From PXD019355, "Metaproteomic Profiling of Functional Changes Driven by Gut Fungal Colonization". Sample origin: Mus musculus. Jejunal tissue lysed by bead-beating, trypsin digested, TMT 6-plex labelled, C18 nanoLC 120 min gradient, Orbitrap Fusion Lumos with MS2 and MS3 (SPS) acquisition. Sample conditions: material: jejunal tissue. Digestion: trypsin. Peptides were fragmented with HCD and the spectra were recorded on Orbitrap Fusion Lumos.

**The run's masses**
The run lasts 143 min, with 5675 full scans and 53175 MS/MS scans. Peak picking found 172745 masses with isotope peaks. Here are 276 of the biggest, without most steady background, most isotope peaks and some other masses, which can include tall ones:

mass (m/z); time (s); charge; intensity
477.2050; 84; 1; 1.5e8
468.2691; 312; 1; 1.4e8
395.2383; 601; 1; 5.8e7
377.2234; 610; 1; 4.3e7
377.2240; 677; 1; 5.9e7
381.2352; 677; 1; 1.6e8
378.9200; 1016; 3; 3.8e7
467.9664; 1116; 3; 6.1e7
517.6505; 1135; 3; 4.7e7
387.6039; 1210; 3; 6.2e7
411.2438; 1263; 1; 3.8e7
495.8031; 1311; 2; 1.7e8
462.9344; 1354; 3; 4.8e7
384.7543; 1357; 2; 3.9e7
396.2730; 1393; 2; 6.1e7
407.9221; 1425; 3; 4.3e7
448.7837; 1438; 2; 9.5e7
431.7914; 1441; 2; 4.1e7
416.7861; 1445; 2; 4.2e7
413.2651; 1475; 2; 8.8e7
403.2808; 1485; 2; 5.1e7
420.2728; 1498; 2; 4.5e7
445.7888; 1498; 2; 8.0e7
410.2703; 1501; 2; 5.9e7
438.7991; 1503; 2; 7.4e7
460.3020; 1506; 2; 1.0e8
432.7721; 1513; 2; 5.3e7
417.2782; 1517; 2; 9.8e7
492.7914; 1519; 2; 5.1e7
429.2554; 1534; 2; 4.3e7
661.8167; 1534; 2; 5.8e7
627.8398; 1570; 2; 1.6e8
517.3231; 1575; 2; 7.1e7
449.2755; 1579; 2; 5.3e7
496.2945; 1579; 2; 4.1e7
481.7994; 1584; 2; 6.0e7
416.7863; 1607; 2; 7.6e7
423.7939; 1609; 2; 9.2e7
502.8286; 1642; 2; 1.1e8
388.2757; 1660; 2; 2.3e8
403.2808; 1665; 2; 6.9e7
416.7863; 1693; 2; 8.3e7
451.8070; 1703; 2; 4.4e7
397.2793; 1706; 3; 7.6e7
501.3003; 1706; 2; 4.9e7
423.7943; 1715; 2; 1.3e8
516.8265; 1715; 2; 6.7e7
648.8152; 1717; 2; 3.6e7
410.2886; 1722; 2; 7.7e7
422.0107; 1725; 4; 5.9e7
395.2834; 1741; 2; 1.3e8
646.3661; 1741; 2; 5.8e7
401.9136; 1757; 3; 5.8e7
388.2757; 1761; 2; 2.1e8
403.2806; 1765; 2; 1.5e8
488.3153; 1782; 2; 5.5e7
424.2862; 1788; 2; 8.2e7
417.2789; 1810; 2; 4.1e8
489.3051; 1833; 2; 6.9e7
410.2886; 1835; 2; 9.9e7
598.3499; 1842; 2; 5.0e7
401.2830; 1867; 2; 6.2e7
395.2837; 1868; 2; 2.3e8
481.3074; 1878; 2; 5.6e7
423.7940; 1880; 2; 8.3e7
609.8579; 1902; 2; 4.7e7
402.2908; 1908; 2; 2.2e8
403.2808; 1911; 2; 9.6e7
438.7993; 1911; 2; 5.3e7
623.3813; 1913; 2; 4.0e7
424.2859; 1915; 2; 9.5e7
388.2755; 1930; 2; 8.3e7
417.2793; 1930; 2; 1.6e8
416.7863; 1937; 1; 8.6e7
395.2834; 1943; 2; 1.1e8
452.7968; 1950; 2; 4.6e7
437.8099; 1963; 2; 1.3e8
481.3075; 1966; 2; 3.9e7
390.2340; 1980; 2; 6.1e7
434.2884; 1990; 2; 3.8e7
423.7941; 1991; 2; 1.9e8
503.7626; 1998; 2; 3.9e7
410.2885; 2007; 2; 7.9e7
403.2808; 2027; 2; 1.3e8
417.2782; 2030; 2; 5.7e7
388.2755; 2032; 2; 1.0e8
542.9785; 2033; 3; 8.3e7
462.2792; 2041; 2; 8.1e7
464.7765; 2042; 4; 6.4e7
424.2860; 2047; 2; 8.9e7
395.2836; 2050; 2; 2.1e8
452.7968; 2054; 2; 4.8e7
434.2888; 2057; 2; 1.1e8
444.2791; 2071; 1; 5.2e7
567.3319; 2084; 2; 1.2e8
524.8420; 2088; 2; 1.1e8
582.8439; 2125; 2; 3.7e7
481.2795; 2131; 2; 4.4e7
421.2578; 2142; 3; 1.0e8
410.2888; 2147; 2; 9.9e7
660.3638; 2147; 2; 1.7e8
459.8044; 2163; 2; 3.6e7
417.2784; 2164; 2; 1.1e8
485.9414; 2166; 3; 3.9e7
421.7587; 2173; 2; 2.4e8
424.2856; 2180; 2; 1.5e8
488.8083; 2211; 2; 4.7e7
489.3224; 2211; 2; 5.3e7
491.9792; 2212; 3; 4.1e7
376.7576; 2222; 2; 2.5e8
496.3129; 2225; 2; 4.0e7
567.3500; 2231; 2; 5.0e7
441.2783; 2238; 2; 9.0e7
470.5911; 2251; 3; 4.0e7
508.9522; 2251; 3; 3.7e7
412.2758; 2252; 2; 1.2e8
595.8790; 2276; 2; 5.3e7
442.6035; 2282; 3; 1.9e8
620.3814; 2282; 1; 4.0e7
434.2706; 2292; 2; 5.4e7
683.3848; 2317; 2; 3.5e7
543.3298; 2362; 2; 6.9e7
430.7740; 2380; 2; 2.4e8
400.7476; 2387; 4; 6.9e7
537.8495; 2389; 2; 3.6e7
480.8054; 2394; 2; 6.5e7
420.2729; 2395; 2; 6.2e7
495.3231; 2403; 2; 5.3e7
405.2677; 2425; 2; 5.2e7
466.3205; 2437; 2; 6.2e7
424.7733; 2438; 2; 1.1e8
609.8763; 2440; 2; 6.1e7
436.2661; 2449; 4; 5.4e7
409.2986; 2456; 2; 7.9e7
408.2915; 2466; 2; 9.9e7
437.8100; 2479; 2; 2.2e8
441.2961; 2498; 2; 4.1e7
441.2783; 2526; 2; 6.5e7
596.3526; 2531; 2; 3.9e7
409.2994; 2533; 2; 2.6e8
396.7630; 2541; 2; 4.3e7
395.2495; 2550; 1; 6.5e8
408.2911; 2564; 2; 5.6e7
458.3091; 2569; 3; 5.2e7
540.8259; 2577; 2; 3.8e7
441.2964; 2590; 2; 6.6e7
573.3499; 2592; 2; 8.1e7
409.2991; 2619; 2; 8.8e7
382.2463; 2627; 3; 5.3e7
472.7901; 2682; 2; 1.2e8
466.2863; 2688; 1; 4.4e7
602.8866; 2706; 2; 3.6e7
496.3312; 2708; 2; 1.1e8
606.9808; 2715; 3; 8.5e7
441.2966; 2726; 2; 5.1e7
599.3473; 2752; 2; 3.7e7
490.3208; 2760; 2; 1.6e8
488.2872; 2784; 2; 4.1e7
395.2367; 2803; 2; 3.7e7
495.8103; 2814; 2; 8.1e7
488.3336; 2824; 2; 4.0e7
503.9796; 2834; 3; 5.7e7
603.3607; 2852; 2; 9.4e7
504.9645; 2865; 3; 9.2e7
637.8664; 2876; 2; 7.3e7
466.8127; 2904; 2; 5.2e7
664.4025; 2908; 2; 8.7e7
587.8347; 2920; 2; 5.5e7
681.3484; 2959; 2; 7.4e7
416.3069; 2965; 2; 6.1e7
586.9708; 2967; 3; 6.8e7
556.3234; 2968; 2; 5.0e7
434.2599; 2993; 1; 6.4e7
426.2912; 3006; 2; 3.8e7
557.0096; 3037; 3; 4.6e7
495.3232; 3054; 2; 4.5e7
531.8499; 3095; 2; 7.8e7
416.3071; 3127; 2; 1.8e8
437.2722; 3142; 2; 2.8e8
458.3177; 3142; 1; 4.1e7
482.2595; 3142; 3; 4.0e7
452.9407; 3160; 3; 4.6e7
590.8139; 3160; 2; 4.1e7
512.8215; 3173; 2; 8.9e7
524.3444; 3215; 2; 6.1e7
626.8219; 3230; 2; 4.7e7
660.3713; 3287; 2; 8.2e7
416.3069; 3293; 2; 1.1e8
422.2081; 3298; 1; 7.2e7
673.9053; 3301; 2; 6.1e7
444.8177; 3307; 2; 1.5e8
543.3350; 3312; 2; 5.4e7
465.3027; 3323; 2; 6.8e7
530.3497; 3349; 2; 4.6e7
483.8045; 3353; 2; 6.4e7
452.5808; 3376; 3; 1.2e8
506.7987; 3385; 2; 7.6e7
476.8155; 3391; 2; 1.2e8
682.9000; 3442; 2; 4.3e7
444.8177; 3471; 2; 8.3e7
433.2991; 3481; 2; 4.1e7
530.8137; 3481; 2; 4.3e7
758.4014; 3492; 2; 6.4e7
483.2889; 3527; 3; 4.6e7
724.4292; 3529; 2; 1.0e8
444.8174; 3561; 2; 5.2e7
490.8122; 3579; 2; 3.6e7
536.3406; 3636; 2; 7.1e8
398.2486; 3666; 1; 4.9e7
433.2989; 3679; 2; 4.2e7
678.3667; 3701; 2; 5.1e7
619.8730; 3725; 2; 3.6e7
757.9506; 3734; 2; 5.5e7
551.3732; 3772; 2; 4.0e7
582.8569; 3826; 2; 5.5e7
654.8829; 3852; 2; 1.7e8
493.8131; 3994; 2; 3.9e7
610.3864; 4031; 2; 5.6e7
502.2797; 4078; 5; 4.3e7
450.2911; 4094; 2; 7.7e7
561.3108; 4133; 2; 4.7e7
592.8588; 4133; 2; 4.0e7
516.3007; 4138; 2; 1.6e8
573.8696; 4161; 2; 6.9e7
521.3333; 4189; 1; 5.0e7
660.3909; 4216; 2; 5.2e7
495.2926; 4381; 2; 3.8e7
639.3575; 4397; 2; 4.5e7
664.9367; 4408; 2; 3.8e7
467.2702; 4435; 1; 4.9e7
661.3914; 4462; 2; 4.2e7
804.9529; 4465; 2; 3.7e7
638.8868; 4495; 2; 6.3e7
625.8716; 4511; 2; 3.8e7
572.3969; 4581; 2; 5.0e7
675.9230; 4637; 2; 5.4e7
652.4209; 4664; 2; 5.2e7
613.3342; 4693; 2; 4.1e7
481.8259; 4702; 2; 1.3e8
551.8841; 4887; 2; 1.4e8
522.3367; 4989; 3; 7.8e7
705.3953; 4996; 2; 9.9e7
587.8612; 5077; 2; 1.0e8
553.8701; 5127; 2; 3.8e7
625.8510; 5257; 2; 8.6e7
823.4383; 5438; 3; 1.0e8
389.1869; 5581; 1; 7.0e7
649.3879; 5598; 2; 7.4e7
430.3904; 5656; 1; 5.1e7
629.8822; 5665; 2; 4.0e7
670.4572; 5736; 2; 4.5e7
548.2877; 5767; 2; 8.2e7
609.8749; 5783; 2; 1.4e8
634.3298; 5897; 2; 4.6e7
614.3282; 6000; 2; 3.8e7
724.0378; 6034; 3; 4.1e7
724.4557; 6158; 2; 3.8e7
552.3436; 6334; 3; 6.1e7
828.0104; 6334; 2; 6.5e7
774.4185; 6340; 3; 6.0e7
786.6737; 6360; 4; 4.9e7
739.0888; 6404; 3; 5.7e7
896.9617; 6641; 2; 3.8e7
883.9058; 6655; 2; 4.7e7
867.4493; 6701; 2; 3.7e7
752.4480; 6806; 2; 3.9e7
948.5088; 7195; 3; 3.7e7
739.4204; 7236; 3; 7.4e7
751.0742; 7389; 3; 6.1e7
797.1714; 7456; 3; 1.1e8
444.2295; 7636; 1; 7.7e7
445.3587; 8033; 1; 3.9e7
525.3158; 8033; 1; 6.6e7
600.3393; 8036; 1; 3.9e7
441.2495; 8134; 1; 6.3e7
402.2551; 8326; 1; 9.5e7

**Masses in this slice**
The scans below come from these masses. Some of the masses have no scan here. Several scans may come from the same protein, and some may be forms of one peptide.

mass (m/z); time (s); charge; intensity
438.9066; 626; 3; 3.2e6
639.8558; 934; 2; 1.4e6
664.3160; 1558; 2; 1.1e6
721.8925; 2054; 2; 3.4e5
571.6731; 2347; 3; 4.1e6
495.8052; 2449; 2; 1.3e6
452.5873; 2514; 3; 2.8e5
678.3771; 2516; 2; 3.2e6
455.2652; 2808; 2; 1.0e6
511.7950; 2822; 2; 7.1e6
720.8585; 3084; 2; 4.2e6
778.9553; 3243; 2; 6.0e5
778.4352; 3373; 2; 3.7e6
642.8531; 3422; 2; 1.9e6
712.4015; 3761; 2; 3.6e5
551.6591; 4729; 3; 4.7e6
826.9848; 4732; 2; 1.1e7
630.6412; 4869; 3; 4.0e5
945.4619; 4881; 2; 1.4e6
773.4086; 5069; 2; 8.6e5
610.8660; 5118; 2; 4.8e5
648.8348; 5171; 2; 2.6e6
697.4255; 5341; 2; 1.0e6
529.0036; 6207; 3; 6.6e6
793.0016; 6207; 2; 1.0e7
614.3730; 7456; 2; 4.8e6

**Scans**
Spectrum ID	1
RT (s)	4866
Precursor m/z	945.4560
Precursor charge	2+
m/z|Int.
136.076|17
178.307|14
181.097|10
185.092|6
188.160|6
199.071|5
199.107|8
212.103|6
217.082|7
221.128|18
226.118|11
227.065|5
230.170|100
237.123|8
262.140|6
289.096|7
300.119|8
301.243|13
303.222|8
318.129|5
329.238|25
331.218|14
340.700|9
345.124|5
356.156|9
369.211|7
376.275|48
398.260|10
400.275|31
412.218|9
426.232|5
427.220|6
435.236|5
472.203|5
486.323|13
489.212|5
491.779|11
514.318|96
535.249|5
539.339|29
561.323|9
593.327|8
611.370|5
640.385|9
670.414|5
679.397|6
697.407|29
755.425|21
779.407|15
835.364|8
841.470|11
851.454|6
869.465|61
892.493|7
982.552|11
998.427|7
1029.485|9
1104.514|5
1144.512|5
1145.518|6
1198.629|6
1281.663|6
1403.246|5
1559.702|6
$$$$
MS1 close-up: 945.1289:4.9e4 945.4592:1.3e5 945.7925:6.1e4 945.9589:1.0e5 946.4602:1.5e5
Fragment assignments:
  136.076 immonium Y
  230.170 cleaved tag
  303.222 a1
  331.218 b1
  376.275 y1
  400.275 a2
  593.327 y3
  779.407 y4
  835.364 b5
  892.493 y5
  998.427 b6
  1559.702 y10
Peptide call: [TMT6plex]-TPSC[Carbamidomethyl]C[Carbamidomethyl]YLWC[Carbamidomethyl]GK[TMT6plex] (confidence 99%)
From: Villin-1 (Vil1, Q62468)
Likely interfering peptide: [TMT6plex]-VANPSGNLTDTYVQDC[Carbamidomethyl]GDGTYK[TMT6plex]/3 at m/z 945.13, with b3 514.318, y2 539.339, b4 611.370, y3 640.385, y4 697.407, b6 755.425, b7 869.465, b8 982.552, y7 1029.485, y8 1144.512, b10 1198.629

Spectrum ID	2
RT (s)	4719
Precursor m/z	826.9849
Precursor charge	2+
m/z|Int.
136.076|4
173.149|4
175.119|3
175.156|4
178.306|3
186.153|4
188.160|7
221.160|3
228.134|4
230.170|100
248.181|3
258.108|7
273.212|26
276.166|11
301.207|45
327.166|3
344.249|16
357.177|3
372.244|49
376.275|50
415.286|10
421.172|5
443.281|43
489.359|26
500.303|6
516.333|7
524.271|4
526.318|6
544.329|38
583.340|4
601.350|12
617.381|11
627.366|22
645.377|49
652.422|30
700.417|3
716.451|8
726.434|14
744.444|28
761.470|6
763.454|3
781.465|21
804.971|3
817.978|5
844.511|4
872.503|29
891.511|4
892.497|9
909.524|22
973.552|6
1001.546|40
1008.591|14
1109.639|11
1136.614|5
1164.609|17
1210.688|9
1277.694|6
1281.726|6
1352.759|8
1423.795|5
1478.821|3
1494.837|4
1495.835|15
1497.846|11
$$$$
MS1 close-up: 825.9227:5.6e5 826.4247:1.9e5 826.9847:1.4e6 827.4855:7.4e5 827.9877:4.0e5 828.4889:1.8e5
Fragment assignments:
  136.076 immonium Y
  228.134 int VQ
  230.170 cleaved tag
  258.108 int QE
  273.212 a1
  301.207 b1
  344.249 a2
  357.177 int VQE
  372.244 b2
  376.275 y1
  415.286 a3
  421.172 int QEY
  443.281 b3
  489.359 y2
  516.333 a4
  526.318 b4-H2O
  544.329 b4
  617.381 a5
  627.366 b5-H2O
  645.377 b5
  652.422 y3
  716.451 a6
  726.434 b6-H2O
  744.444 b6
  763.454 y4-H2O
  781.465 y4
  817.978 parent-H2O 2+
  844.511 a7
  872.503 b7
  891.511 y5-H2O
  892.497 y5-NH3
  909.524 y5
  973.552 a8
  1001.546 b8
  1008.591 y6
  1109.639 y7
  1136.614 a9
  1164.609 b9
  1210.688 y8
  1277.694 b10
  1281.726 y9
  1352.759 y10
Peptide call: [TMT6plex]-AAATTVQEYLK[TMT6plex] (confidence 99%)
From: Villin-1 (Vil1, Q62468)

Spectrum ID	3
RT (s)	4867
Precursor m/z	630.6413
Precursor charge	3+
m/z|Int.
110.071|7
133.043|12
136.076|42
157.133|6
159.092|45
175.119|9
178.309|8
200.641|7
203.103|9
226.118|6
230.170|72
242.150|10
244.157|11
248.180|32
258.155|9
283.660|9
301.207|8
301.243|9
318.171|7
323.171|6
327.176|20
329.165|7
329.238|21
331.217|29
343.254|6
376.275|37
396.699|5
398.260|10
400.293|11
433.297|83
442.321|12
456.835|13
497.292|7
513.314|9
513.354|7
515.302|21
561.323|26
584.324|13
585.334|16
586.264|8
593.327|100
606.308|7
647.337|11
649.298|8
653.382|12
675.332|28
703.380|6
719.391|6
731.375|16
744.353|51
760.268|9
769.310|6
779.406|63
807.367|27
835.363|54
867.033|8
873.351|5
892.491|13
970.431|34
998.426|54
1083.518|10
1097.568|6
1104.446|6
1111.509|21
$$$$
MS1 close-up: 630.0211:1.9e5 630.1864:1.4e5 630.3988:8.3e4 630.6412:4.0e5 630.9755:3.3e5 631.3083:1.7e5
The same neutral mass as scan 1, in a different charge state and at about the same time. The peaks in common include that scan's b1, b5, b6, y1, y3, y4 and y5.
Fragment assignments:
  133.043 immonium C(cam)
  136.076 immonium Y
  159.092 immonium W
  230.170 cleaved tag
  331.217 b1
  376.275 y1
  433.297 y2
  497.292 b3-H2O
  515.302 b3
  593.327 y3
  647.337 a4
  675.332 b4
  779.406 y4
  807.367 a5
  835.363 b5
  892.491 y5
  970.431 a6
  998.426 b6
  1083.518 a7
  1111.509 b7
Peptide call: [TMT6plex]-TPSC[Carbamidomethyl]C[Carbamidomethyl]YLWC[Carbamidomethyl]GK[TMT6plex] (confidence 99%)
From: Villin-1 (Vil1, Q62468)

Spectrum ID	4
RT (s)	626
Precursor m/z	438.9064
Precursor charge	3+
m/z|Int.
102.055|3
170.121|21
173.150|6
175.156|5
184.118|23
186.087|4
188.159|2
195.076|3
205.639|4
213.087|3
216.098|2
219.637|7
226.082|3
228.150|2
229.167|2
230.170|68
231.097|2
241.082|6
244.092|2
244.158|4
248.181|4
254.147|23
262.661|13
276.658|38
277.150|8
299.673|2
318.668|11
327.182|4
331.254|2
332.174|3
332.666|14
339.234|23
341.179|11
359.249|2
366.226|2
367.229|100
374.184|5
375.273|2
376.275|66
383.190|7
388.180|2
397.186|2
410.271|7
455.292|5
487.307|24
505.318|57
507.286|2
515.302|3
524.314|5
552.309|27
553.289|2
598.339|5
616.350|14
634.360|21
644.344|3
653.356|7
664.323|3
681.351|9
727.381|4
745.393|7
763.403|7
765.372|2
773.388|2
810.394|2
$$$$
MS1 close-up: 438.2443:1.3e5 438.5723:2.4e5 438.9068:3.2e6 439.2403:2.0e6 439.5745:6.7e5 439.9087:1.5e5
Fragment assignments:
  102.055 immonium E
  184.118 b1 2+
  186.087 int AN
  216.098 int NE-CO
  219.637 b2 2+
  226.082 int NE-H2O
  230.170 cleaved tag
  244.092 int NE
  244.158 y2-H2O 2+
  276.658 b3 2+
  332.174 b4-H2O 2+
  332.666 b4-NH3 2+
  339.234 a1
  341.179 b4 2+
  359.249 y1-NH3
  367.229 b1
  376.275 y1
  397.186 b5-NH3 2+
  410.271 a2
  487.307 y2-H2O
  505.318 y2
  524.314 a3
  552.309 b3
  616.350 y3-H2O
  634.360 y3
  653.356 a4
  664.323 b4-NH3
  681.351 b4
  745.393 y4-H2O
  763.403 y4
  810.394 b5
Peptide call: [TMT6plex]-HANEEEK[TMT6plex] (confidence 99%)
From: Villin-1 (Vil1, Q62468)

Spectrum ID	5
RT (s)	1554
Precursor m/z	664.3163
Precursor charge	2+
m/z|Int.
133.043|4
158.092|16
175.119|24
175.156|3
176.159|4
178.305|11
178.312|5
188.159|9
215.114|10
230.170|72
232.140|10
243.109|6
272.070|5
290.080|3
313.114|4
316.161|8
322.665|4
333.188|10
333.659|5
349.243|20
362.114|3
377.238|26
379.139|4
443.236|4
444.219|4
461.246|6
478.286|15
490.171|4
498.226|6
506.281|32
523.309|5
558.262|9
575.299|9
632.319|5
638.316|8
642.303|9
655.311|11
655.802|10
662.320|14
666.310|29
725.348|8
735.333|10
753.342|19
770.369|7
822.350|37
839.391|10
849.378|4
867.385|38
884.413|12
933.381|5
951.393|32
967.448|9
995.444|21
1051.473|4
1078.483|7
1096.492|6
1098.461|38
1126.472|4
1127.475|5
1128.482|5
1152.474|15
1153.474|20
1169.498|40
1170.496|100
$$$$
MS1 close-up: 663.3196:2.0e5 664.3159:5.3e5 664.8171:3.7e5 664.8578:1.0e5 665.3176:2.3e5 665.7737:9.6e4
Fragment assignments:
  133.043 immonium C(cam)
  158.092 y1-NH3
  175.119 y1
  215.114 y2-NH3
  230.170 cleaved tag
  232.140 y2
  243.109 int NQ
  272.070 int EC[Carbamidomethyl]-H2O
  290.080 int EC[Carbamidomethyl]
  316.161 y3-NH3
  333.188 y3
  349.243 a1
  362.114 int C[Carbamidomethyl]SN
  377.238 b1
  443.236 y4-H2O
  444.219 y4-NH3
  461.246 y4
  478.286 a2
  490.171 int C[Carbamidomethyl]SNQ
  506.281 b2
  558.262 y5-NH3
  638.316 a3
  655.311 parent-H2O 2+
  655.802 parent-NH3 2+
  662.320 y6
  666.310 b3
  725.348 a4
  735.333 b4-H2O
  753.342 b4
  822.350 y7
  839.391 a5
  849.378 b5-H2O
  867.385 b5
  933.381 y8-H2O
  951.393 y8
  967.448 a6
  995.444 b6
  1078.483 b7-H2O
  1096.492 b7
Peptide call: [TMT6plex]-FEC[Carbamidomethyl]SNQTGR (confidence 99%)
From: Villin-1 (Vil1, Q62468)

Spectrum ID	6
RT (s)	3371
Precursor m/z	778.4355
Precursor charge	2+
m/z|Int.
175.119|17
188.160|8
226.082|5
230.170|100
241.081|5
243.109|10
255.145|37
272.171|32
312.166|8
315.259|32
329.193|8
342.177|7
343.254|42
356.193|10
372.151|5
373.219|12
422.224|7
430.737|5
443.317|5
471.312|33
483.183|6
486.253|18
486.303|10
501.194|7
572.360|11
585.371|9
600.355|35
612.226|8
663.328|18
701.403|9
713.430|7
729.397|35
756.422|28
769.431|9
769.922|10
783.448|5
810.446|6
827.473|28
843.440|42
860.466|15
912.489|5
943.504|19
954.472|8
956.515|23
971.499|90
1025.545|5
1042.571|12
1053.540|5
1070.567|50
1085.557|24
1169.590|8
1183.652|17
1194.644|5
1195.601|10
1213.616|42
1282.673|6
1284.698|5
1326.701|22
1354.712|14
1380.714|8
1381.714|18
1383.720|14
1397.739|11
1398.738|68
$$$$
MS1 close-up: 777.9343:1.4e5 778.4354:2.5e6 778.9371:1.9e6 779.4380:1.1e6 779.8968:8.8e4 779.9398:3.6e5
Fragment assignments:
  175.119 y1
  230.170 cleaved tag
  243.109 int NQ
  255.145 y2-NH3
  272.171 y2
  315.259 a1
  342.177 int NQV
  343.254 b1
  356.193 y3-NH3
  372.151 int ENQ
  373.219 y3
  443.317 a2
  471.312 b2
  486.303 y4
  501.194 int QEEN
  572.360 a3
  585.371 y5
  600.355 b3
  701.403 a4
  713.430 y6
  729.397 b4
  769.431 parent-H2O 2+
  769.922 parent-NH3 2+
  810.446 y7-NH3
  827.473 y7
  843.440 b5
  943.504 a6
  954.472 b6-NH3
  956.515 y8
  971.499 b6
  1042.571 a7
  1053.540 b7-NH3
  1070.567 b7
  1085.557 y9
  1183.652 b8
  1195.601 y10-H2O
  1213.616 y10
  1284.698 b9
Peptide call: [TMT6plex]-LQEENQVITPR (confidence 99%)
From: Villin-1 (Vil1, Q62468)

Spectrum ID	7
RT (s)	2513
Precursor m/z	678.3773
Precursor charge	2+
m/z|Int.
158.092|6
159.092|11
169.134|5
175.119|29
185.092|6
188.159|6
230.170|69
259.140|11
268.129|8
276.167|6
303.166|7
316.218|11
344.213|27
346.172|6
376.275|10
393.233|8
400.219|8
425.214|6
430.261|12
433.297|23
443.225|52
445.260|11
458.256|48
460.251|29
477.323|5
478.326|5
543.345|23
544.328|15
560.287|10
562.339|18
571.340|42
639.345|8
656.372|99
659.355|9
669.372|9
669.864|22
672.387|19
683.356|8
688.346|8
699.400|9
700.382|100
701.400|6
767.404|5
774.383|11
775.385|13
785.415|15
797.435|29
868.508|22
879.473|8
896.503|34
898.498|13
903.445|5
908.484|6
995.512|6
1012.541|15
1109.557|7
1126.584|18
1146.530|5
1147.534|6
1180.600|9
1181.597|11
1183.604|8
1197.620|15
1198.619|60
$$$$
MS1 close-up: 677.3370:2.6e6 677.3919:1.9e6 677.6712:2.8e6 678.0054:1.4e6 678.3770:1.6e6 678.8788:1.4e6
Fragment assignments:
  158.092 y1-NH3
  175.119 y1
  185.092 int PS
  230.170 cleaved tag
  259.140 y2-NH3
  276.167 y2
  316.218 a1
  344.213 b1
  346.172 y3-NH3
  430.261 a2
  443.225 y4-NH3
  458.256 b2
  460.251 y4
  543.345 a3
  571.340 b3
  639.345 y6-NH3
  656.372 y6
  669.372 parent-H2O 2+
  669.864 parent-NH3 2+
  672.387 a4
  683.356 b4-NH3
  700.382 b4
  767.404 y7-H2O
  785.415 y7
  797.435 b5
  868.508 a6
  879.473 b6-NH3
  896.503 b6
  898.498 y8
  995.512 y9-NH3
  1012.541 y9
Peptide call: [TMT6plex]-NNLEPVPSTR (confidence 99%)
From: Villin-1 (Vil1, Q62468)
Likely interfering peptide: [TMT6plex]-SAGVDDQENWHEGK[TMT6plex]/3 at m/z 677.34, with y1 376.275, y2 433.297, b3 445.260, b4 544.328, y3 562.339, b5 659.355, y4 699.400, b6 774.383

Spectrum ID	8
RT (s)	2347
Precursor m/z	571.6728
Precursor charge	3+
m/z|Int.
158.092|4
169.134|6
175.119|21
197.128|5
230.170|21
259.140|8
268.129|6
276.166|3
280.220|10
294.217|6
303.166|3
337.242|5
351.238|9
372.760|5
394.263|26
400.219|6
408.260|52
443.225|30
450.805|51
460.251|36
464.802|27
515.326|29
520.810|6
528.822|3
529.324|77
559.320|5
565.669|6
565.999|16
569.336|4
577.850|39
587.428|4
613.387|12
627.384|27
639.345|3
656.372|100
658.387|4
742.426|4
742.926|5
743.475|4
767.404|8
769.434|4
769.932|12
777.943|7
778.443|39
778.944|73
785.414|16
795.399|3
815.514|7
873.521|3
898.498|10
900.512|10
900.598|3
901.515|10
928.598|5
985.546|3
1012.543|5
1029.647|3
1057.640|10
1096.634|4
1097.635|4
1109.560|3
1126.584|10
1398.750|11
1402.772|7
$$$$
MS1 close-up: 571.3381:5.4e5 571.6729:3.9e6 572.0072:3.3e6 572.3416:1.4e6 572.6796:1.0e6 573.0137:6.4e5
Compared with scan 7, this peptide measures about 357.26 Da heavier. Shared peaks include scan 7's y1, y2, y4, y6, y7, y8 and y9. Moved by the same mass: scan 7's b2 to 815.514 (b3 here), b3 to 928.598 (b4 here), b4 to 1057.640 (b5 here).
Fragment assignments:
  158.092 y1-NH3
  169.134 int PV-CO
  175.119 y1
  197.128 int PV
  230.170 cleaved tag
  259.140 y2-NH3
  276.166 y2
  294.217 b1 2+
  351.238 b2 2+
  408.260 b3 2+
  443.225 y4-NH3
  460.251 y4
  464.802 b4 2+
  520.810 b5-NH3 2+
  529.324 b5 2+
  559.320 y5
  565.669 parent-H2O 3+
  565.999 parent-NH3 3+
  569.336 b6-NH3 2+
  577.850 b6 2+
  587.428 b1
  627.384 b7 2+
  639.345 y6-NH3
  656.372 y6
  767.404 y7-H2O
  785.414 y7
  815.514 b3
  898.498 y8
  900.598 a4
  928.598 b4
  1012.543 y9
  1029.647 a5
  1057.640 b5
  1109.560 y10-NH3
  1126.584 y10
Peptide call: [TMT6plex]-K[TMT6plex]NNLEPVPSTR (confidence 99%)
From: Villin-1 (Vil1, Q62468)

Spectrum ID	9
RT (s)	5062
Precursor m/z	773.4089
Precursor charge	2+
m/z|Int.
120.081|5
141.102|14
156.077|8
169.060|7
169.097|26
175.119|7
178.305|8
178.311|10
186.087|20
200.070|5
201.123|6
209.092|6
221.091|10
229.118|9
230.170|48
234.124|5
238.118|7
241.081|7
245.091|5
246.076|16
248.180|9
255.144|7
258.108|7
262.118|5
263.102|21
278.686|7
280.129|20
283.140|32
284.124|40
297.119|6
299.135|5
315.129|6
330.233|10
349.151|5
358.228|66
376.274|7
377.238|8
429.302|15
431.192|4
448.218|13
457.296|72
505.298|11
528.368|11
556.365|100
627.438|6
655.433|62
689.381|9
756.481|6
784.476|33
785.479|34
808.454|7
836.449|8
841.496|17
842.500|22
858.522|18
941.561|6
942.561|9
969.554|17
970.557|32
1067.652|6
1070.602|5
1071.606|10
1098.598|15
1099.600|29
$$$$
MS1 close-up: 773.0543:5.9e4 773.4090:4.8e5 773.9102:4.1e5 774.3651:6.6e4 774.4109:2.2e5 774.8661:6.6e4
Fragment assignments:
  120.081 immonium F
  141.102 int PA-CO
  169.097 int PA
  186.087 int GQ
  201.123 int VE-CO
  229.118 int VE
  230.170 cleaved tag
  258.108 int QE
  262.118 y2-H2O
  263.102 y2-NH3
  280.129 y2
  283.140 int PAN
  297.119 int EGQ-H2O
  315.129 int EGQ
  330.233 a1
  358.228 b1
  429.302 a2
  431.192 y4-NH3
  448.218 y4
  457.296 b2
  528.368 a3
  556.365 b3
  627.438 a4
  655.433 b4
  756.481 a5
  784.476 b5
  841.496 b6
  941.561 a7
  969.554 b7
  1070.602 a8
  1098.598 b8
Peptide call: [TMT6plex]-QVVVEGQEPANF (confidence 99%)
From: Villin-1 (Vil1, Q62468)

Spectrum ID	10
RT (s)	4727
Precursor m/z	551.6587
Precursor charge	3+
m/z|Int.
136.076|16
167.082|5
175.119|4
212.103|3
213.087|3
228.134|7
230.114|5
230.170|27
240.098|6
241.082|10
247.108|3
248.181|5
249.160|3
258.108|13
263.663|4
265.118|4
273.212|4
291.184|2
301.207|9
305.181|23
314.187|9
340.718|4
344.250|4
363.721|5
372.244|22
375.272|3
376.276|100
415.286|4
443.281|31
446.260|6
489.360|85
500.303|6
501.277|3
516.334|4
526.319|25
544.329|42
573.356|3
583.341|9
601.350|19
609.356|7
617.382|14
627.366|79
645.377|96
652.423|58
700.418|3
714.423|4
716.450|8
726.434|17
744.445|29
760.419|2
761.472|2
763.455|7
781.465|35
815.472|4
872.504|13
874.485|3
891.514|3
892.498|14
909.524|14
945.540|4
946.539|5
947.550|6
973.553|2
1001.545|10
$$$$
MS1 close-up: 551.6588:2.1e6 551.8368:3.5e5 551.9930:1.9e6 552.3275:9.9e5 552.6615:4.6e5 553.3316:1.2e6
The same neutral mass as scan 2, in a different charge state and at about the same time. Recurring here: scan 2's b6, b7, b8, y1, y2, y3, y4 and y5.
Fragment assignments:
  136.076 immonium Y
  228.134 int VQ
  230.114 int QE-CO
  230.170 cleaved tag
  240.098 int QE-H2O
  258.108 int QE
  273.212 a1
  301.207 b1
  344.250 a2
  372.244 b2
  376.276 y1
  415.286 a3
  443.281 b3
  446.260 y5-H2O 2+
  489.360 y2
  516.334 a4
  526.319 b4-H2O
  544.329 b4
  617.382 a5
  627.366 b5-H2O
  645.377 b5
  652.423 y3
  716.450 a6
  726.434 b6-H2O
  744.445 b6
  763.455 y4-H2O
  781.465 y4
  872.504 b7
  891.514 y5-H2O
  892.498 y5-NH3
  909.524 y5
  973.553 a8
  1001.545 b8
Peptide call: [TMT6plex]-AAATTVQEYLK[TMT6plex] (confidence 99%)
From: Villin-1 (Vil1, Q62468)

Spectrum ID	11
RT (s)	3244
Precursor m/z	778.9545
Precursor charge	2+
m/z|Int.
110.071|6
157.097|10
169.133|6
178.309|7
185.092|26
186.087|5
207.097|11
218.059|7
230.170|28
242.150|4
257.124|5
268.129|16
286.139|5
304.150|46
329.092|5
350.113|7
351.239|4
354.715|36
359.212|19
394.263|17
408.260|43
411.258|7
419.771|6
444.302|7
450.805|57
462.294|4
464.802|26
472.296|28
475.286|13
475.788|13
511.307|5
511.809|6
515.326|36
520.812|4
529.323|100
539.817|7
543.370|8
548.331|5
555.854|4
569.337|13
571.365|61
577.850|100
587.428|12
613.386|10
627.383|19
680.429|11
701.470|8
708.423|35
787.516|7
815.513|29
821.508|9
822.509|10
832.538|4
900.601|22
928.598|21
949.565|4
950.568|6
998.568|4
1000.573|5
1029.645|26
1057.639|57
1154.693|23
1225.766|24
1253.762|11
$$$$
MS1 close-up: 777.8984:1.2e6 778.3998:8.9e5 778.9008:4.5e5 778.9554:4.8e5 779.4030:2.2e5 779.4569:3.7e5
Against scan 8, the neutral mass is about 156.10 Da lighter. Shared peaks include scan 8's b1, b3, b4, b5, b5 2+, b6 2+ and b7 2+. Shifted by that mass: that scan's y4 to 304.150 (y3 here).
Fragment assignments:
  207.097 y2
  230.170 cleaved tag
  286.139 y3-H2O
  304.150 y3
  520.812 b5-NH3 2+
  529.323 b5 2+
  569.337 b6-NH3 2+
  577.850 b6 2+
  587.428 b1
  627.383 b7 2+
  701.470 b2
  787.516 a3
  815.513 b3
  900.601 a4
  928.598 b4
  1029.645 a5
  1057.639 b5
  1154.693 b6
  1225.766 a7
  1253.762 b7
Peptide call: [TMT6plex]-K[TMT6plex]NNLEPVPST (confidence 99%)
From: Villin-1 (Vil1, Q62468)

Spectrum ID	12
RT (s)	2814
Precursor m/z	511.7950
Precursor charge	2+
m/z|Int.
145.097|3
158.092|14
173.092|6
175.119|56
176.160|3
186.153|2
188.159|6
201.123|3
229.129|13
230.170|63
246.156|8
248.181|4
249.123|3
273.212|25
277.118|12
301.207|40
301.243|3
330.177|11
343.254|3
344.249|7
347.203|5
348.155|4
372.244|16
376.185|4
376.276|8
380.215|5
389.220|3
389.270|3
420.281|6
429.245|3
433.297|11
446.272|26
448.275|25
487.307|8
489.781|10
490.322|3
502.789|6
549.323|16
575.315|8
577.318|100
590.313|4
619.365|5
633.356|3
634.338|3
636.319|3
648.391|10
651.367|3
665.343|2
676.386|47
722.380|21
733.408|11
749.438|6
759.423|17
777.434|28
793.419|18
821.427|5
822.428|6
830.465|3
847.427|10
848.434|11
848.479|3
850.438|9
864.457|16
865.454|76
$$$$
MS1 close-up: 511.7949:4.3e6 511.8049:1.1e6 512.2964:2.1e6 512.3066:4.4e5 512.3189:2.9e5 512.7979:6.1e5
Fragment assignments:
  145.097 int TA-CO
  158.092 y1-NH3
  173.092 int TA
  175.119 y1
  201.123 int VT
  229.129 y2-NH3
  230.170 cleaved tag
  246.156 y2
  249.123 int FE-CO
  273.212 a1
  277.118 int FE
  301.207 b1
  330.177 y3-NH3
  347.203 y3
  376.185 int FEV
  420.281 a2
  429.245 y4-NH3
  446.272 y4
  448.275 b2
  502.789 parent-H2O 2+
  549.323 a3
  575.315 y5
  577.318 b3
  648.391 a4
  676.386 b4
  722.380 y6
  749.438 a5
  759.423 b5-H2O
  777.434 b5
  830.465 b6-H2O
  848.479 b6
Peptide call: [TMT6plex]-AFEVTAR (confidence 99%)
From: Villin-1 (Vil1, Q62468)

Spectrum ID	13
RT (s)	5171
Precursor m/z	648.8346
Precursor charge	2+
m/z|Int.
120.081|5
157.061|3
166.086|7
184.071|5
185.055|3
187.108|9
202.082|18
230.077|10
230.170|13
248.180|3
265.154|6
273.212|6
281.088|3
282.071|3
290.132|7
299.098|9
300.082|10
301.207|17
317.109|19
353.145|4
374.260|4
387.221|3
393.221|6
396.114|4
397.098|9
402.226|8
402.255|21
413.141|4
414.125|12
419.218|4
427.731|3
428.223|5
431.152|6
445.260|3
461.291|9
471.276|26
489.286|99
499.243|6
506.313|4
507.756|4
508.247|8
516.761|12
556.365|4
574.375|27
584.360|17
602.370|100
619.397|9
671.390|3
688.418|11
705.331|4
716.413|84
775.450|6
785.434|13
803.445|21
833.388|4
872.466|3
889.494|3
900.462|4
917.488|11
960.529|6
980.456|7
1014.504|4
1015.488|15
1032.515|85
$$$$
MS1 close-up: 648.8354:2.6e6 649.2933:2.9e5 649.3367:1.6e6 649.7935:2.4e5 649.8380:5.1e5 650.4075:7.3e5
Fragment assignments:
  120.081 immonium F
  166.086 y1
  184.071 int NS-H2O
  202.082 int NS
  230.077 int ND
  230.170 cleaved tag
  265.154 y2
  273.212 a1
  299.098 int SND-H2O
  301.207 b1
  317.109 int SND
  374.260 a2
  402.255 b2
  431.152 int NSND
  461.291 a3
  471.276 b3-H2O
  489.286 b3
  574.375 a4
  584.360 b4-H2O
  602.370 b4
  688.418 a5
  716.413 b5
  775.450 a6
  785.434 b6-H2O
  803.445 b6
  889.494 a7
  900.462 b7-NH3
  917.488 b7
  1014.504 b8-H2O
  1015.488 b8-NH3
  1032.515 b8
Peptide call: [TMT6plex]-ATSLNSNDVF (confidence 99%)
From: Villin-1 (Vil1, Q62468)

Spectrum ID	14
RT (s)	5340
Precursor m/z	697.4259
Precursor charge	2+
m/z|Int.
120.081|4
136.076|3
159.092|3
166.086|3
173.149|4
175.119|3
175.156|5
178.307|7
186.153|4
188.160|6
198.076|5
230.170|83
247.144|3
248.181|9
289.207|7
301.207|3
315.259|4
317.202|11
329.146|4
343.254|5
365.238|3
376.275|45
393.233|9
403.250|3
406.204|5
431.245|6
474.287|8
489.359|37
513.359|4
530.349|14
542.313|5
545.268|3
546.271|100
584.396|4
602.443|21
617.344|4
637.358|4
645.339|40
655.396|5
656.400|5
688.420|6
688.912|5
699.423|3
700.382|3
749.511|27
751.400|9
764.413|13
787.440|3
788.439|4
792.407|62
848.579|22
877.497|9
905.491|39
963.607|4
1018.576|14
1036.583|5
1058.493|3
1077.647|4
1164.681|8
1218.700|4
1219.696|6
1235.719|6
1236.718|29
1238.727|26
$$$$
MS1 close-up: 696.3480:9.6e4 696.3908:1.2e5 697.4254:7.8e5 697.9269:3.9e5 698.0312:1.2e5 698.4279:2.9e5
Fragment assignments:
  120.081 immonium F
  230.170 cleaved tag
  247.144 int VF
  289.207 a1
  317.202 b1
  329.146 int NDV
  376.275 y1
  403.250 a2
  431.245 b2
  489.359 y2
  546.271 b3
  602.443 y3
  617.344 a4
  645.339 b4
  688.420 parent-H2O 2+
  688.912 parent-NH3 2+
  749.511 y4
  764.413 a5
  792.407 b5
  848.579 y5
  877.497 a6
  905.491 b6
  963.607 y6
  1018.576 b7
  1077.647 y7
Peptide call: [TMT6plex]-SNDVFILK[TMT6plex] (confidence 99%)
From: Villin-1 (Vil1, Q62468)

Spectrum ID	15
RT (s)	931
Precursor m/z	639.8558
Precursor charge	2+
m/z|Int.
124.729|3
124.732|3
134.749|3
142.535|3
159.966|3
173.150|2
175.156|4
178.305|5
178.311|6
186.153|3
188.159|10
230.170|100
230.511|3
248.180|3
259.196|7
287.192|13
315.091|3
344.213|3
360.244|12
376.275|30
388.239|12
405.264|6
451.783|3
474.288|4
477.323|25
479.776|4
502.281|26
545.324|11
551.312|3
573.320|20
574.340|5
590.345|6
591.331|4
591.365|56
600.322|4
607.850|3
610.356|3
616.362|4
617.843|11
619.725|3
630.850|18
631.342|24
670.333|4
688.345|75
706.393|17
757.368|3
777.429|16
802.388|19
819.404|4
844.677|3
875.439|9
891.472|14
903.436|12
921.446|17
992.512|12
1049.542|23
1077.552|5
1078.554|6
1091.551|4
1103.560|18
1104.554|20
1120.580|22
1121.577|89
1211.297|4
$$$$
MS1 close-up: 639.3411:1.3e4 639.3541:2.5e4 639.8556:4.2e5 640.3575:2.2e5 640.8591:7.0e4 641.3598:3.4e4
Fragment assignments:
  230.170 cleaved tag
  259.196 a1
  287.192 b1
  360.244 a2
  376.275 y1
  388.239 b2
  474.288 a3
  477.323 y2
  502.281 b3
  545.324 a4
  573.320 b4
  574.340 y3-NH3
  591.365 y3
  630.850 parent-H2O 2+
  631.342 parent-NH3 2+
  670.333 b5-H2O
  688.345 b5
  706.393 y4
  777.429 y5
  802.388 b6
  875.439 a7
  891.472 y6
  903.436 b7
  992.512 y7
Peptide call: [TMT6plex]-GTNADNTK[TMT6plex] (confidence 99%)
From: Villin-1 (Vil1, Q62468)

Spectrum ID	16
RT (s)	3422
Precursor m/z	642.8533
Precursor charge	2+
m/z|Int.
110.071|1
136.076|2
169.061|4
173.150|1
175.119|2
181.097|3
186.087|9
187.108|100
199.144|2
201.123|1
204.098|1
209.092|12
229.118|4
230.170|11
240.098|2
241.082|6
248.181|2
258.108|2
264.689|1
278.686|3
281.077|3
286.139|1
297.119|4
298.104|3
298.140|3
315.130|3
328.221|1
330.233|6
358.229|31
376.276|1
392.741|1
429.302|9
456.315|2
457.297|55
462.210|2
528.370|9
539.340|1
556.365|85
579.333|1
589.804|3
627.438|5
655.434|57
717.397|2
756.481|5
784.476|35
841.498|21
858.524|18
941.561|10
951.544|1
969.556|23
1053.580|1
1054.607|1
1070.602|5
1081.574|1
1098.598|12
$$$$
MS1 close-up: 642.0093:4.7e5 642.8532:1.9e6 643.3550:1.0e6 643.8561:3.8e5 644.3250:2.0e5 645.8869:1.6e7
Against scan 9, this peptide measures about 261.11 Da lighter. Shared peaks include scan 9's b1, b2, b3, b4, b5, b6, b7 and b8. Moved by the same mass: scan 9's y4 to 187.108 (y2 here).
Fragment assignments:
  186.087 int GQ
  187.108 y2
  199.144 int VV
  201.123 int VE-CO
  229.118 int VE
  230.170 cleaved tag
  240.098 int QE-H2O
  258.108 int QE
  286.139 int VEG
  297.119 int EGQ-H2O
  298.140 y3-H2O
  315.130 int EGQ
  330.233 a1
  358.229 b1
  429.302 a2
  457.297 b2
  528.370 a3
  539.340 b3-NH3
  556.365 b3
  627.438 a4
  655.434 b4
  756.481 a5
  784.476 b5
  841.498 b6
  941.561 a7
  951.544 b7-H2O
  969.556 b7
  1070.602 a8
  1081.574 b8-NH3
  1098.598 b8
Peptide call: [TMT6plex]-QVVVEGQEPA (confidence 99%)
From: Villin-1 (Vil1, Q62468)

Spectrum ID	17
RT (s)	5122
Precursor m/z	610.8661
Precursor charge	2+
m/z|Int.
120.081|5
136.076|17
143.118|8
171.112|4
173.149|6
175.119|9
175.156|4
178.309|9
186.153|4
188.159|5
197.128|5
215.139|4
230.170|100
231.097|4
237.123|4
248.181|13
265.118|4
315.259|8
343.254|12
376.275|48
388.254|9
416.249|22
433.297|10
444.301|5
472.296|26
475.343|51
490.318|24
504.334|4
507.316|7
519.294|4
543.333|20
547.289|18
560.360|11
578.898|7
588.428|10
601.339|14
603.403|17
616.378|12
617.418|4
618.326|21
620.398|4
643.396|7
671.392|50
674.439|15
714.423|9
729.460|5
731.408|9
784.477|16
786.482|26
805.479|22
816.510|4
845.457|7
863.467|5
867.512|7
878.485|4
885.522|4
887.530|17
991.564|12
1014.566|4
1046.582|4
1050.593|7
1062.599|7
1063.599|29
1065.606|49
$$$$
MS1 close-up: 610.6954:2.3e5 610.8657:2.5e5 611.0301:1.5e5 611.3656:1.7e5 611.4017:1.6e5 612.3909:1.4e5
Fragment assignments:
  230.170 cleaved tag
  376.275 y1
  388.254 a1
  416.249 b1
  433.297 y2
  490.318 y3
  519.294 a2
  547.289 b2
  603.403 y4
  618.326 b3
  674.439 y5
  731.408 b4
  805.479 y6
  845.457 b6
Peptide call: [TMT6plex]-WMALGGK[TMT6plex] (confidence 99%)
From: Villin-1 (Vil1, Q62468)

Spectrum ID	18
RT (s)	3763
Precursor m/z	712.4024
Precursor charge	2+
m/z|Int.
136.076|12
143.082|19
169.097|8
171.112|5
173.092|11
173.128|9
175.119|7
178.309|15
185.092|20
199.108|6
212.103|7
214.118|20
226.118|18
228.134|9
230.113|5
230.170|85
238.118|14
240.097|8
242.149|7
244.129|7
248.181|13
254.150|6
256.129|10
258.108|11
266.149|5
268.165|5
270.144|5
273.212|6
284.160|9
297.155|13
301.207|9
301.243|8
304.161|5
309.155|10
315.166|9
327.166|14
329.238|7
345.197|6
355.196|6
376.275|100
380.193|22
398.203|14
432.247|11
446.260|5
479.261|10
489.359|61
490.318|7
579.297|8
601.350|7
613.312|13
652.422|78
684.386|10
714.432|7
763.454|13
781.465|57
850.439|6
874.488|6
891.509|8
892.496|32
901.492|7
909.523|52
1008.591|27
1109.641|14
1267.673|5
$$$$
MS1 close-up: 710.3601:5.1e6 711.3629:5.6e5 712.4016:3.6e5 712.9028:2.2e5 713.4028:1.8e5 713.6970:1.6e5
Relative to scan 10, this peptide measures about 229.16 Da lighter. Recurring here: scan 10's y1, y2, y3, y4 and y5. Moved by the same mass: that scan's b2 to 143.082, b3 to 214.118, b4 to 315.166.
Fragment assignments:
  136.076 immonium Y
  143.082 b2
  173.092 int AT
  214.118 b3
  226.118 int AAT-H2O
  228.134 int VQ
  230.113 int QE-CO
  230.170 cleaved tag
  240.097 int QE-H2O
  244.129 int AAT
  258.108 int QE
  297.155 b4-H2O
  315.166 b4
  376.275 y1
  398.203 b5-H2O
  446.260 y5-H2O 2+
  489.359 y2
  652.422 y3
  763.454 y4-H2O
  781.465 y4
  891.509 y5-H2O
  892.496 y5-NH3
  909.523 y5
  1008.591 y6
  1109.641 y7
Peptide call: AAATTVQEYLK[TMT6plex] (confidence 99%)
From: Villin-1 (Vil1, Q62468)

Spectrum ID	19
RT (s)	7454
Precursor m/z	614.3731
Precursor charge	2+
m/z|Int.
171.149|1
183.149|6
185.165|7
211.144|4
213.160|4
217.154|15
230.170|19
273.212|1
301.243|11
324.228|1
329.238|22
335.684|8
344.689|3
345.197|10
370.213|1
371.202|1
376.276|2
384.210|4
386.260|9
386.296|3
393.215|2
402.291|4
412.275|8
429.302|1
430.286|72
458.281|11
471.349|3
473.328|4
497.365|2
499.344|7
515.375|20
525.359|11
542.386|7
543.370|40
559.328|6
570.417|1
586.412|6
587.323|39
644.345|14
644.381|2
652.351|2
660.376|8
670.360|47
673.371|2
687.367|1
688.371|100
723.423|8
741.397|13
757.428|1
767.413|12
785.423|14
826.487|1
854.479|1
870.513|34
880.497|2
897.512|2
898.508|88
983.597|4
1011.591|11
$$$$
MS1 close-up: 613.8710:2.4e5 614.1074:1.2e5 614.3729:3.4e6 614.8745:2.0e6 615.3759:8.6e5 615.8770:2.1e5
Fragment assignments:
  183.149 int PI-CO
  185.165 int IV-CO
  211.144 int PI
  213.160 int IV
  217.154 y2
  230.170 cleaved tag
  324.228 int PII
  345.197 b1
  430.286 a2
  458.281 b2
  559.328 a3
  587.323 b3
  660.376 a4
  670.360 b4-H2O
  688.371 b4
  757.428 a5
  767.413 b5-H2O
  785.423 b5
  870.513 a6
  880.497 b6-H2O
  898.508 b6
  983.597 a7
  1011.591 b7
Peptide call: [TMT6plex]-DLETPIIVV (confidence 99%)
From: Villin-1 (Vil1, Q62468)

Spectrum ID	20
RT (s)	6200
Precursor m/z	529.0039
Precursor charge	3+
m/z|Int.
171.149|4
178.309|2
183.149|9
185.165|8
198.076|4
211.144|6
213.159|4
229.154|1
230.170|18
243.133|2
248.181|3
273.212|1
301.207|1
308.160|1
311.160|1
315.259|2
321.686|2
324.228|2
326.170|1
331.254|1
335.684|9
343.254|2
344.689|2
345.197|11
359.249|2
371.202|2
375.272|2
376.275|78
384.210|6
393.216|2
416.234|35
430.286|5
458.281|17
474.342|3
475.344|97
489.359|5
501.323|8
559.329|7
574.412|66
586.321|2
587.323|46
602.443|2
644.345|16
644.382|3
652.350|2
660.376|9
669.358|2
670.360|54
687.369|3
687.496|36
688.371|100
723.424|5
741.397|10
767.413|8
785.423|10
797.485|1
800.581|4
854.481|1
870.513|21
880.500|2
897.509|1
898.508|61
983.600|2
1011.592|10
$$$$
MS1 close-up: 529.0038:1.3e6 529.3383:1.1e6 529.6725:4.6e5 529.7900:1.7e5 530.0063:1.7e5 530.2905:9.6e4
Against scan 19, the neutral mass is about 357.26 Da heavier. Recurring here: that scan's b1, b2, b3, b4, b5, b6 and b7. Moved by the same mass: that scan's y2 to 574.412 (y3 here).
Fragment assignments:
  183.149 int PI-CO
  185.165 int IV-CO
  211.144 int PI
  213.159 int IV
  230.170 cleaved tag
  243.133 int LE
  324.228 int PII
  345.197 b1
  359.249 y1-NH3
  376.275 y1
  430.286 a2
  458.281 b2
  475.344 y2
  559.329 a3
  574.412 y3
  587.323 b3
  660.376 a4
  670.360 b4-H2O
  687.496 y4
  688.371 b4
  767.413 b5-H2O
  785.423 b5
  800.581 y5
  870.513 a6
  880.500 b6-H2O
  898.508 b6
  983.600 a7
  1011.592 b7
Peptide call: [TMT6plex]-DLETPIIVVK[TMT6plex] (confidence 99%)
From: Villin-1 (Vil1, Q62468)

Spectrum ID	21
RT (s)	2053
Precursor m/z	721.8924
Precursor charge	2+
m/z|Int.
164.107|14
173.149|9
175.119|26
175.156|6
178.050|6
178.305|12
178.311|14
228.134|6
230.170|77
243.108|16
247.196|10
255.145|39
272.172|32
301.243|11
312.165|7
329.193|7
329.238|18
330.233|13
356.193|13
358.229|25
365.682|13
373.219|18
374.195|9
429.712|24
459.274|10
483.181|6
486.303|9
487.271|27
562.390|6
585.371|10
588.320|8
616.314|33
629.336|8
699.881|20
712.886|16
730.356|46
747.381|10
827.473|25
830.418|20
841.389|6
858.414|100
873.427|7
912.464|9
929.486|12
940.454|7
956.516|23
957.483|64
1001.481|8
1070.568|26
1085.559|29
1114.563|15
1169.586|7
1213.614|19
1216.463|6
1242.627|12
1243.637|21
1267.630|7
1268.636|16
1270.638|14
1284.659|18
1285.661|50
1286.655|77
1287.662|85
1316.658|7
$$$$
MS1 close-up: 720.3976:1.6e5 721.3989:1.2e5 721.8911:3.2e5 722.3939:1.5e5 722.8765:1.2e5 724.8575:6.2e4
Relative to scan 6, the neutral mass is about 113.09 Da lighter. Shared peaks include that scan's y1, y2, y3, y4, y5, y7, y8 and y9. Moved by the same mass: that scan's b2 to 358.229 (b1 here), b3 to 487.271 (b2 here), b4 to 616.314 (b3 here), b5 to 730.356 (b4 here), b6 to 858.414 (b5 here).
Fragment assignments:
  175.119 y1
  228.134 int QV
  230.170 cleaved tag
  243.108 int NQ
  255.145 y2-NH3
  272.172 y2
  330.233 a1
  356.193 y3-NH3
  358.229 b1
  373.219 y3
  459.274 a2
  486.303 y4
  487.271 b2
  585.371 y5
  588.320 a3
  616.314 b3
  712.886 parent-H2O 2+
  730.356 b4
  827.473 y7
  830.418 a5
  841.389 b5-NH3
  858.414 b5
  929.486 a6
  940.454 b6-NH3
  956.516 y8
  957.483 b6
  1070.568 b7
  1085.559 y9
Peptide call: [TMT6plex]-QEENQVITPR (confidence 99%)
From: Villin-1 (Vil1, Q62468)

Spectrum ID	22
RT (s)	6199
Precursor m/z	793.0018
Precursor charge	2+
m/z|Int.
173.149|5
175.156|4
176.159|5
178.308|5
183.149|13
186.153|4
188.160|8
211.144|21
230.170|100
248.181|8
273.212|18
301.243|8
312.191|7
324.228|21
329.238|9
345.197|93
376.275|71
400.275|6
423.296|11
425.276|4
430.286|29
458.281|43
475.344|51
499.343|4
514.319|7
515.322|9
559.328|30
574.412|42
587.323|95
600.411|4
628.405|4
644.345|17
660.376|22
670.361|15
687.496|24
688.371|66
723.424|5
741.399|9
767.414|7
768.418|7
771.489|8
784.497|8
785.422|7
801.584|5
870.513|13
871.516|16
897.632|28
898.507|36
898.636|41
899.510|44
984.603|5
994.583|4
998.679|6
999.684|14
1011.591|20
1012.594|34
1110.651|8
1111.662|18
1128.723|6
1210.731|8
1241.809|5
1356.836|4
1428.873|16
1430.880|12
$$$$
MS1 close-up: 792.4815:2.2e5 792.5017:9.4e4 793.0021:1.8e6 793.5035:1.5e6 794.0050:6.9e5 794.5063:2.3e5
Same neutral mass as scan 20, in a different charge state and at about the same time. Shared peaks include scan 20's b4, b5, b6, b7, y1, y2, y3 and y4.
Fragment assignments:
  183.149 int PI-CO
  211.144 int PI
  230.170 cleaved tag
  312.191 int TPI
  324.228 int PII
  345.197 b1
  376.275 y1
  423.296 int PIIV
  425.276 int TPII
  430.286 a2
  458.281 b2
  475.344 y2
  559.328 a3
  574.412 y3
  587.323 b3
  660.376 a4
  670.361 b4-H2O
  687.496 y4
  688.371 b4
  767.414 b5-H2O
  785.422 b5
  870.513 a6
  897.632 y6
  898.507 b6
  998.679 y7
  1011.591 b7
  1110.651 b8
Peptide call: [TMT6plex]-DLETPIIVVK[TMT6plex] (confidence 99%)
From: Villin-1 (Vil1, Q62468)

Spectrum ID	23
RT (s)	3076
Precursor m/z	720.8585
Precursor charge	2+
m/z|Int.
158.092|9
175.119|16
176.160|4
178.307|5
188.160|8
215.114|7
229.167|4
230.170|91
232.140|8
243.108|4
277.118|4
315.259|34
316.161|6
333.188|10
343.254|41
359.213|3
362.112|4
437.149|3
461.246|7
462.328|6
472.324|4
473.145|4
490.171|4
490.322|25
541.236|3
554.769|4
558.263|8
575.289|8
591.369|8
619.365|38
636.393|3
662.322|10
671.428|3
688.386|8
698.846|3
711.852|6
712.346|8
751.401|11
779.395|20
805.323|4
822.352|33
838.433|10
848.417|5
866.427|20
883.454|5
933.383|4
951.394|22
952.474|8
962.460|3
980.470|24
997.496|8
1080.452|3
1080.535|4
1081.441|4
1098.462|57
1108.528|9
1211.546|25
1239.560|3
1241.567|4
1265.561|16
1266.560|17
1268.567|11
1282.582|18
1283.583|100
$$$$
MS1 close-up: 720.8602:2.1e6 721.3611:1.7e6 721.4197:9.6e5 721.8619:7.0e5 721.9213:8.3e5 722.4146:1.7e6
Relative to scan 5, this peptide measures about 113.08 Da heavier. Recurring here: that scan's y1, y2, y3, y4, y6, y7 and y8. Moved by the same mass: scan 5's b1 to 490.322 (b2 here), b2 to 619.365 (b3 here), b3 to 779.395 (b4 here), b4 to 866.427 (b5 here), b5 to 980.470 (b6 here).
Fragment assignments:
  158.092 y1-NH3
  175.119 y1
  215.114 y2-NH3
  230.170 cleaved tag
  232.140 y2
  243.108 int NQ
  277.118 int FE
  315.259 a1
  316.161 y3-NH3
  333.188 y3
  343.254 b1
  362.112 int C[Carbamidomethyl]SN
  437.149 int FEC[Carbamidomethyl]
  461.246 y4
  462.328 a2
  490.171 int C[Carbamidomethyl]SNQ
  490.322 b2
  558.263 y5-NH3
  575.289 y5
  591.369 a3
  619.365 b3
  662.322 y6
  711.852 parent-H2O 2+
  712.346 parent-NH3 2+
  751.401 a4
  779.395 b4
  805.323 y7-NH3
  822.352 y7
  838.433 a5
  848.417 b5-H2O
  866.427 b5
  933.383 y8-H2O
  951.394 y8
  952.474 a6
  962.460 b6-H2O
  980.470 b6
  1080.452 y9-H2O
  1080.535 a7
  1081.441 y9-NH3
  1098.462 y9
  1108.528 b7
Peptide call: [TMT6plex]-LFEC[Carbamidomethyl]SNQTGR (confidence 99%)
From: Villin-1 (Vil1, Q62468)

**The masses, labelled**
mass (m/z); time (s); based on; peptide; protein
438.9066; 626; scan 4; [TMT6plex]-HANEEEK[TMT6plex]; Vil1
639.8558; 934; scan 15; [TMT6plex]-GTNADNTK[TMT6plex]; Vil1
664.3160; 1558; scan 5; [TMT6plex]-FEC[Carbamidomethyl]SNQTGR; Vil1
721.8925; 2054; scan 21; [TMT6plex]-QEENQVITPR; Vil1
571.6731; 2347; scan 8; [TMT6plex]-K[TMT6plex]NNLEPVPSTR; Vil1
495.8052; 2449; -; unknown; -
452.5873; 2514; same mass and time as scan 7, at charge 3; [TMT6plex]-NNLEPVPSTR; Vil1
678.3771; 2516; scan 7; [TMT6plex]-NNLEPVPSTR; Vil1
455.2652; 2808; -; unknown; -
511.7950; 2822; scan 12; [TMT6plex]-AFEVTAR; Vil1
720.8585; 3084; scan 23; [TMT6plex]-LFEC[Carbamidomethyl]SNQTGR; Vil1
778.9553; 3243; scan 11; [TMT6plex]-K[TMT6plex]NNLEPVPST; Vil1
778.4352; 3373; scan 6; [TMT6plex]-LQEENQVITPR; Vil1
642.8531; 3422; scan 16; [TMT6plex]-QVVVEGQEPA; Vil1
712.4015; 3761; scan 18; AAATTVQEYLK[TMT6plex]; Vil1
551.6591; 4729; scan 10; [TMT6plex]-AAATTVQEYLK[TMT6plex]; Vil1
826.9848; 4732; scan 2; [TMT6plex]-AAATTVQEYLK[TMT6plex]; Vil1
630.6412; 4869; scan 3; [TMT6plex]-TPSC[Carbamidomethyl]C[Carbamidomethyl]YLWC[Carbamidomethyl]GK[TMT6plex]; Vil1
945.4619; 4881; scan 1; [TMT6plex]-TPSC[Carbamidomethyl]C[Carbamidomethyl]YLWC[Carbamidomethyl]GK[TMT6plex]; Vil1
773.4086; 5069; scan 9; [TMT6plex]-QVVVEGQEPANF; Vil1
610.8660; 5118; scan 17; [TMT6plex]-WMALGGK[TMT6plex]; Vil1
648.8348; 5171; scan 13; [TMT6plex]-ATSLNSNDVF; Vil1
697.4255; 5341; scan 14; [TMT6plex]-SNDVFILK[TMT6plex]; Vil1
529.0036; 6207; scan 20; [TMT6plex]-DLETPIIVVK[TMT6plex]; Vil1
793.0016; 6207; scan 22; [TMT6plex]-DLETPIIVVK[TMT6plex]; Vil1
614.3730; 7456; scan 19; [TMT6plex]-DLETPIIVV; Vil1

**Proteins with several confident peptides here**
- Scans 1, 2, 3, 4, 5, 6, 7, 8, 9, 10, 11, 12, 13, 14, 15, 16, 17, 18, 19, 20, 21, 22 and 23: 19 peptides of Villin-1 (Vil1, Q62468). These scans cover residues 506-516, 522-560, 583-601, 610-630, 665-671, 673-683 and 690-699 of its 827 residues.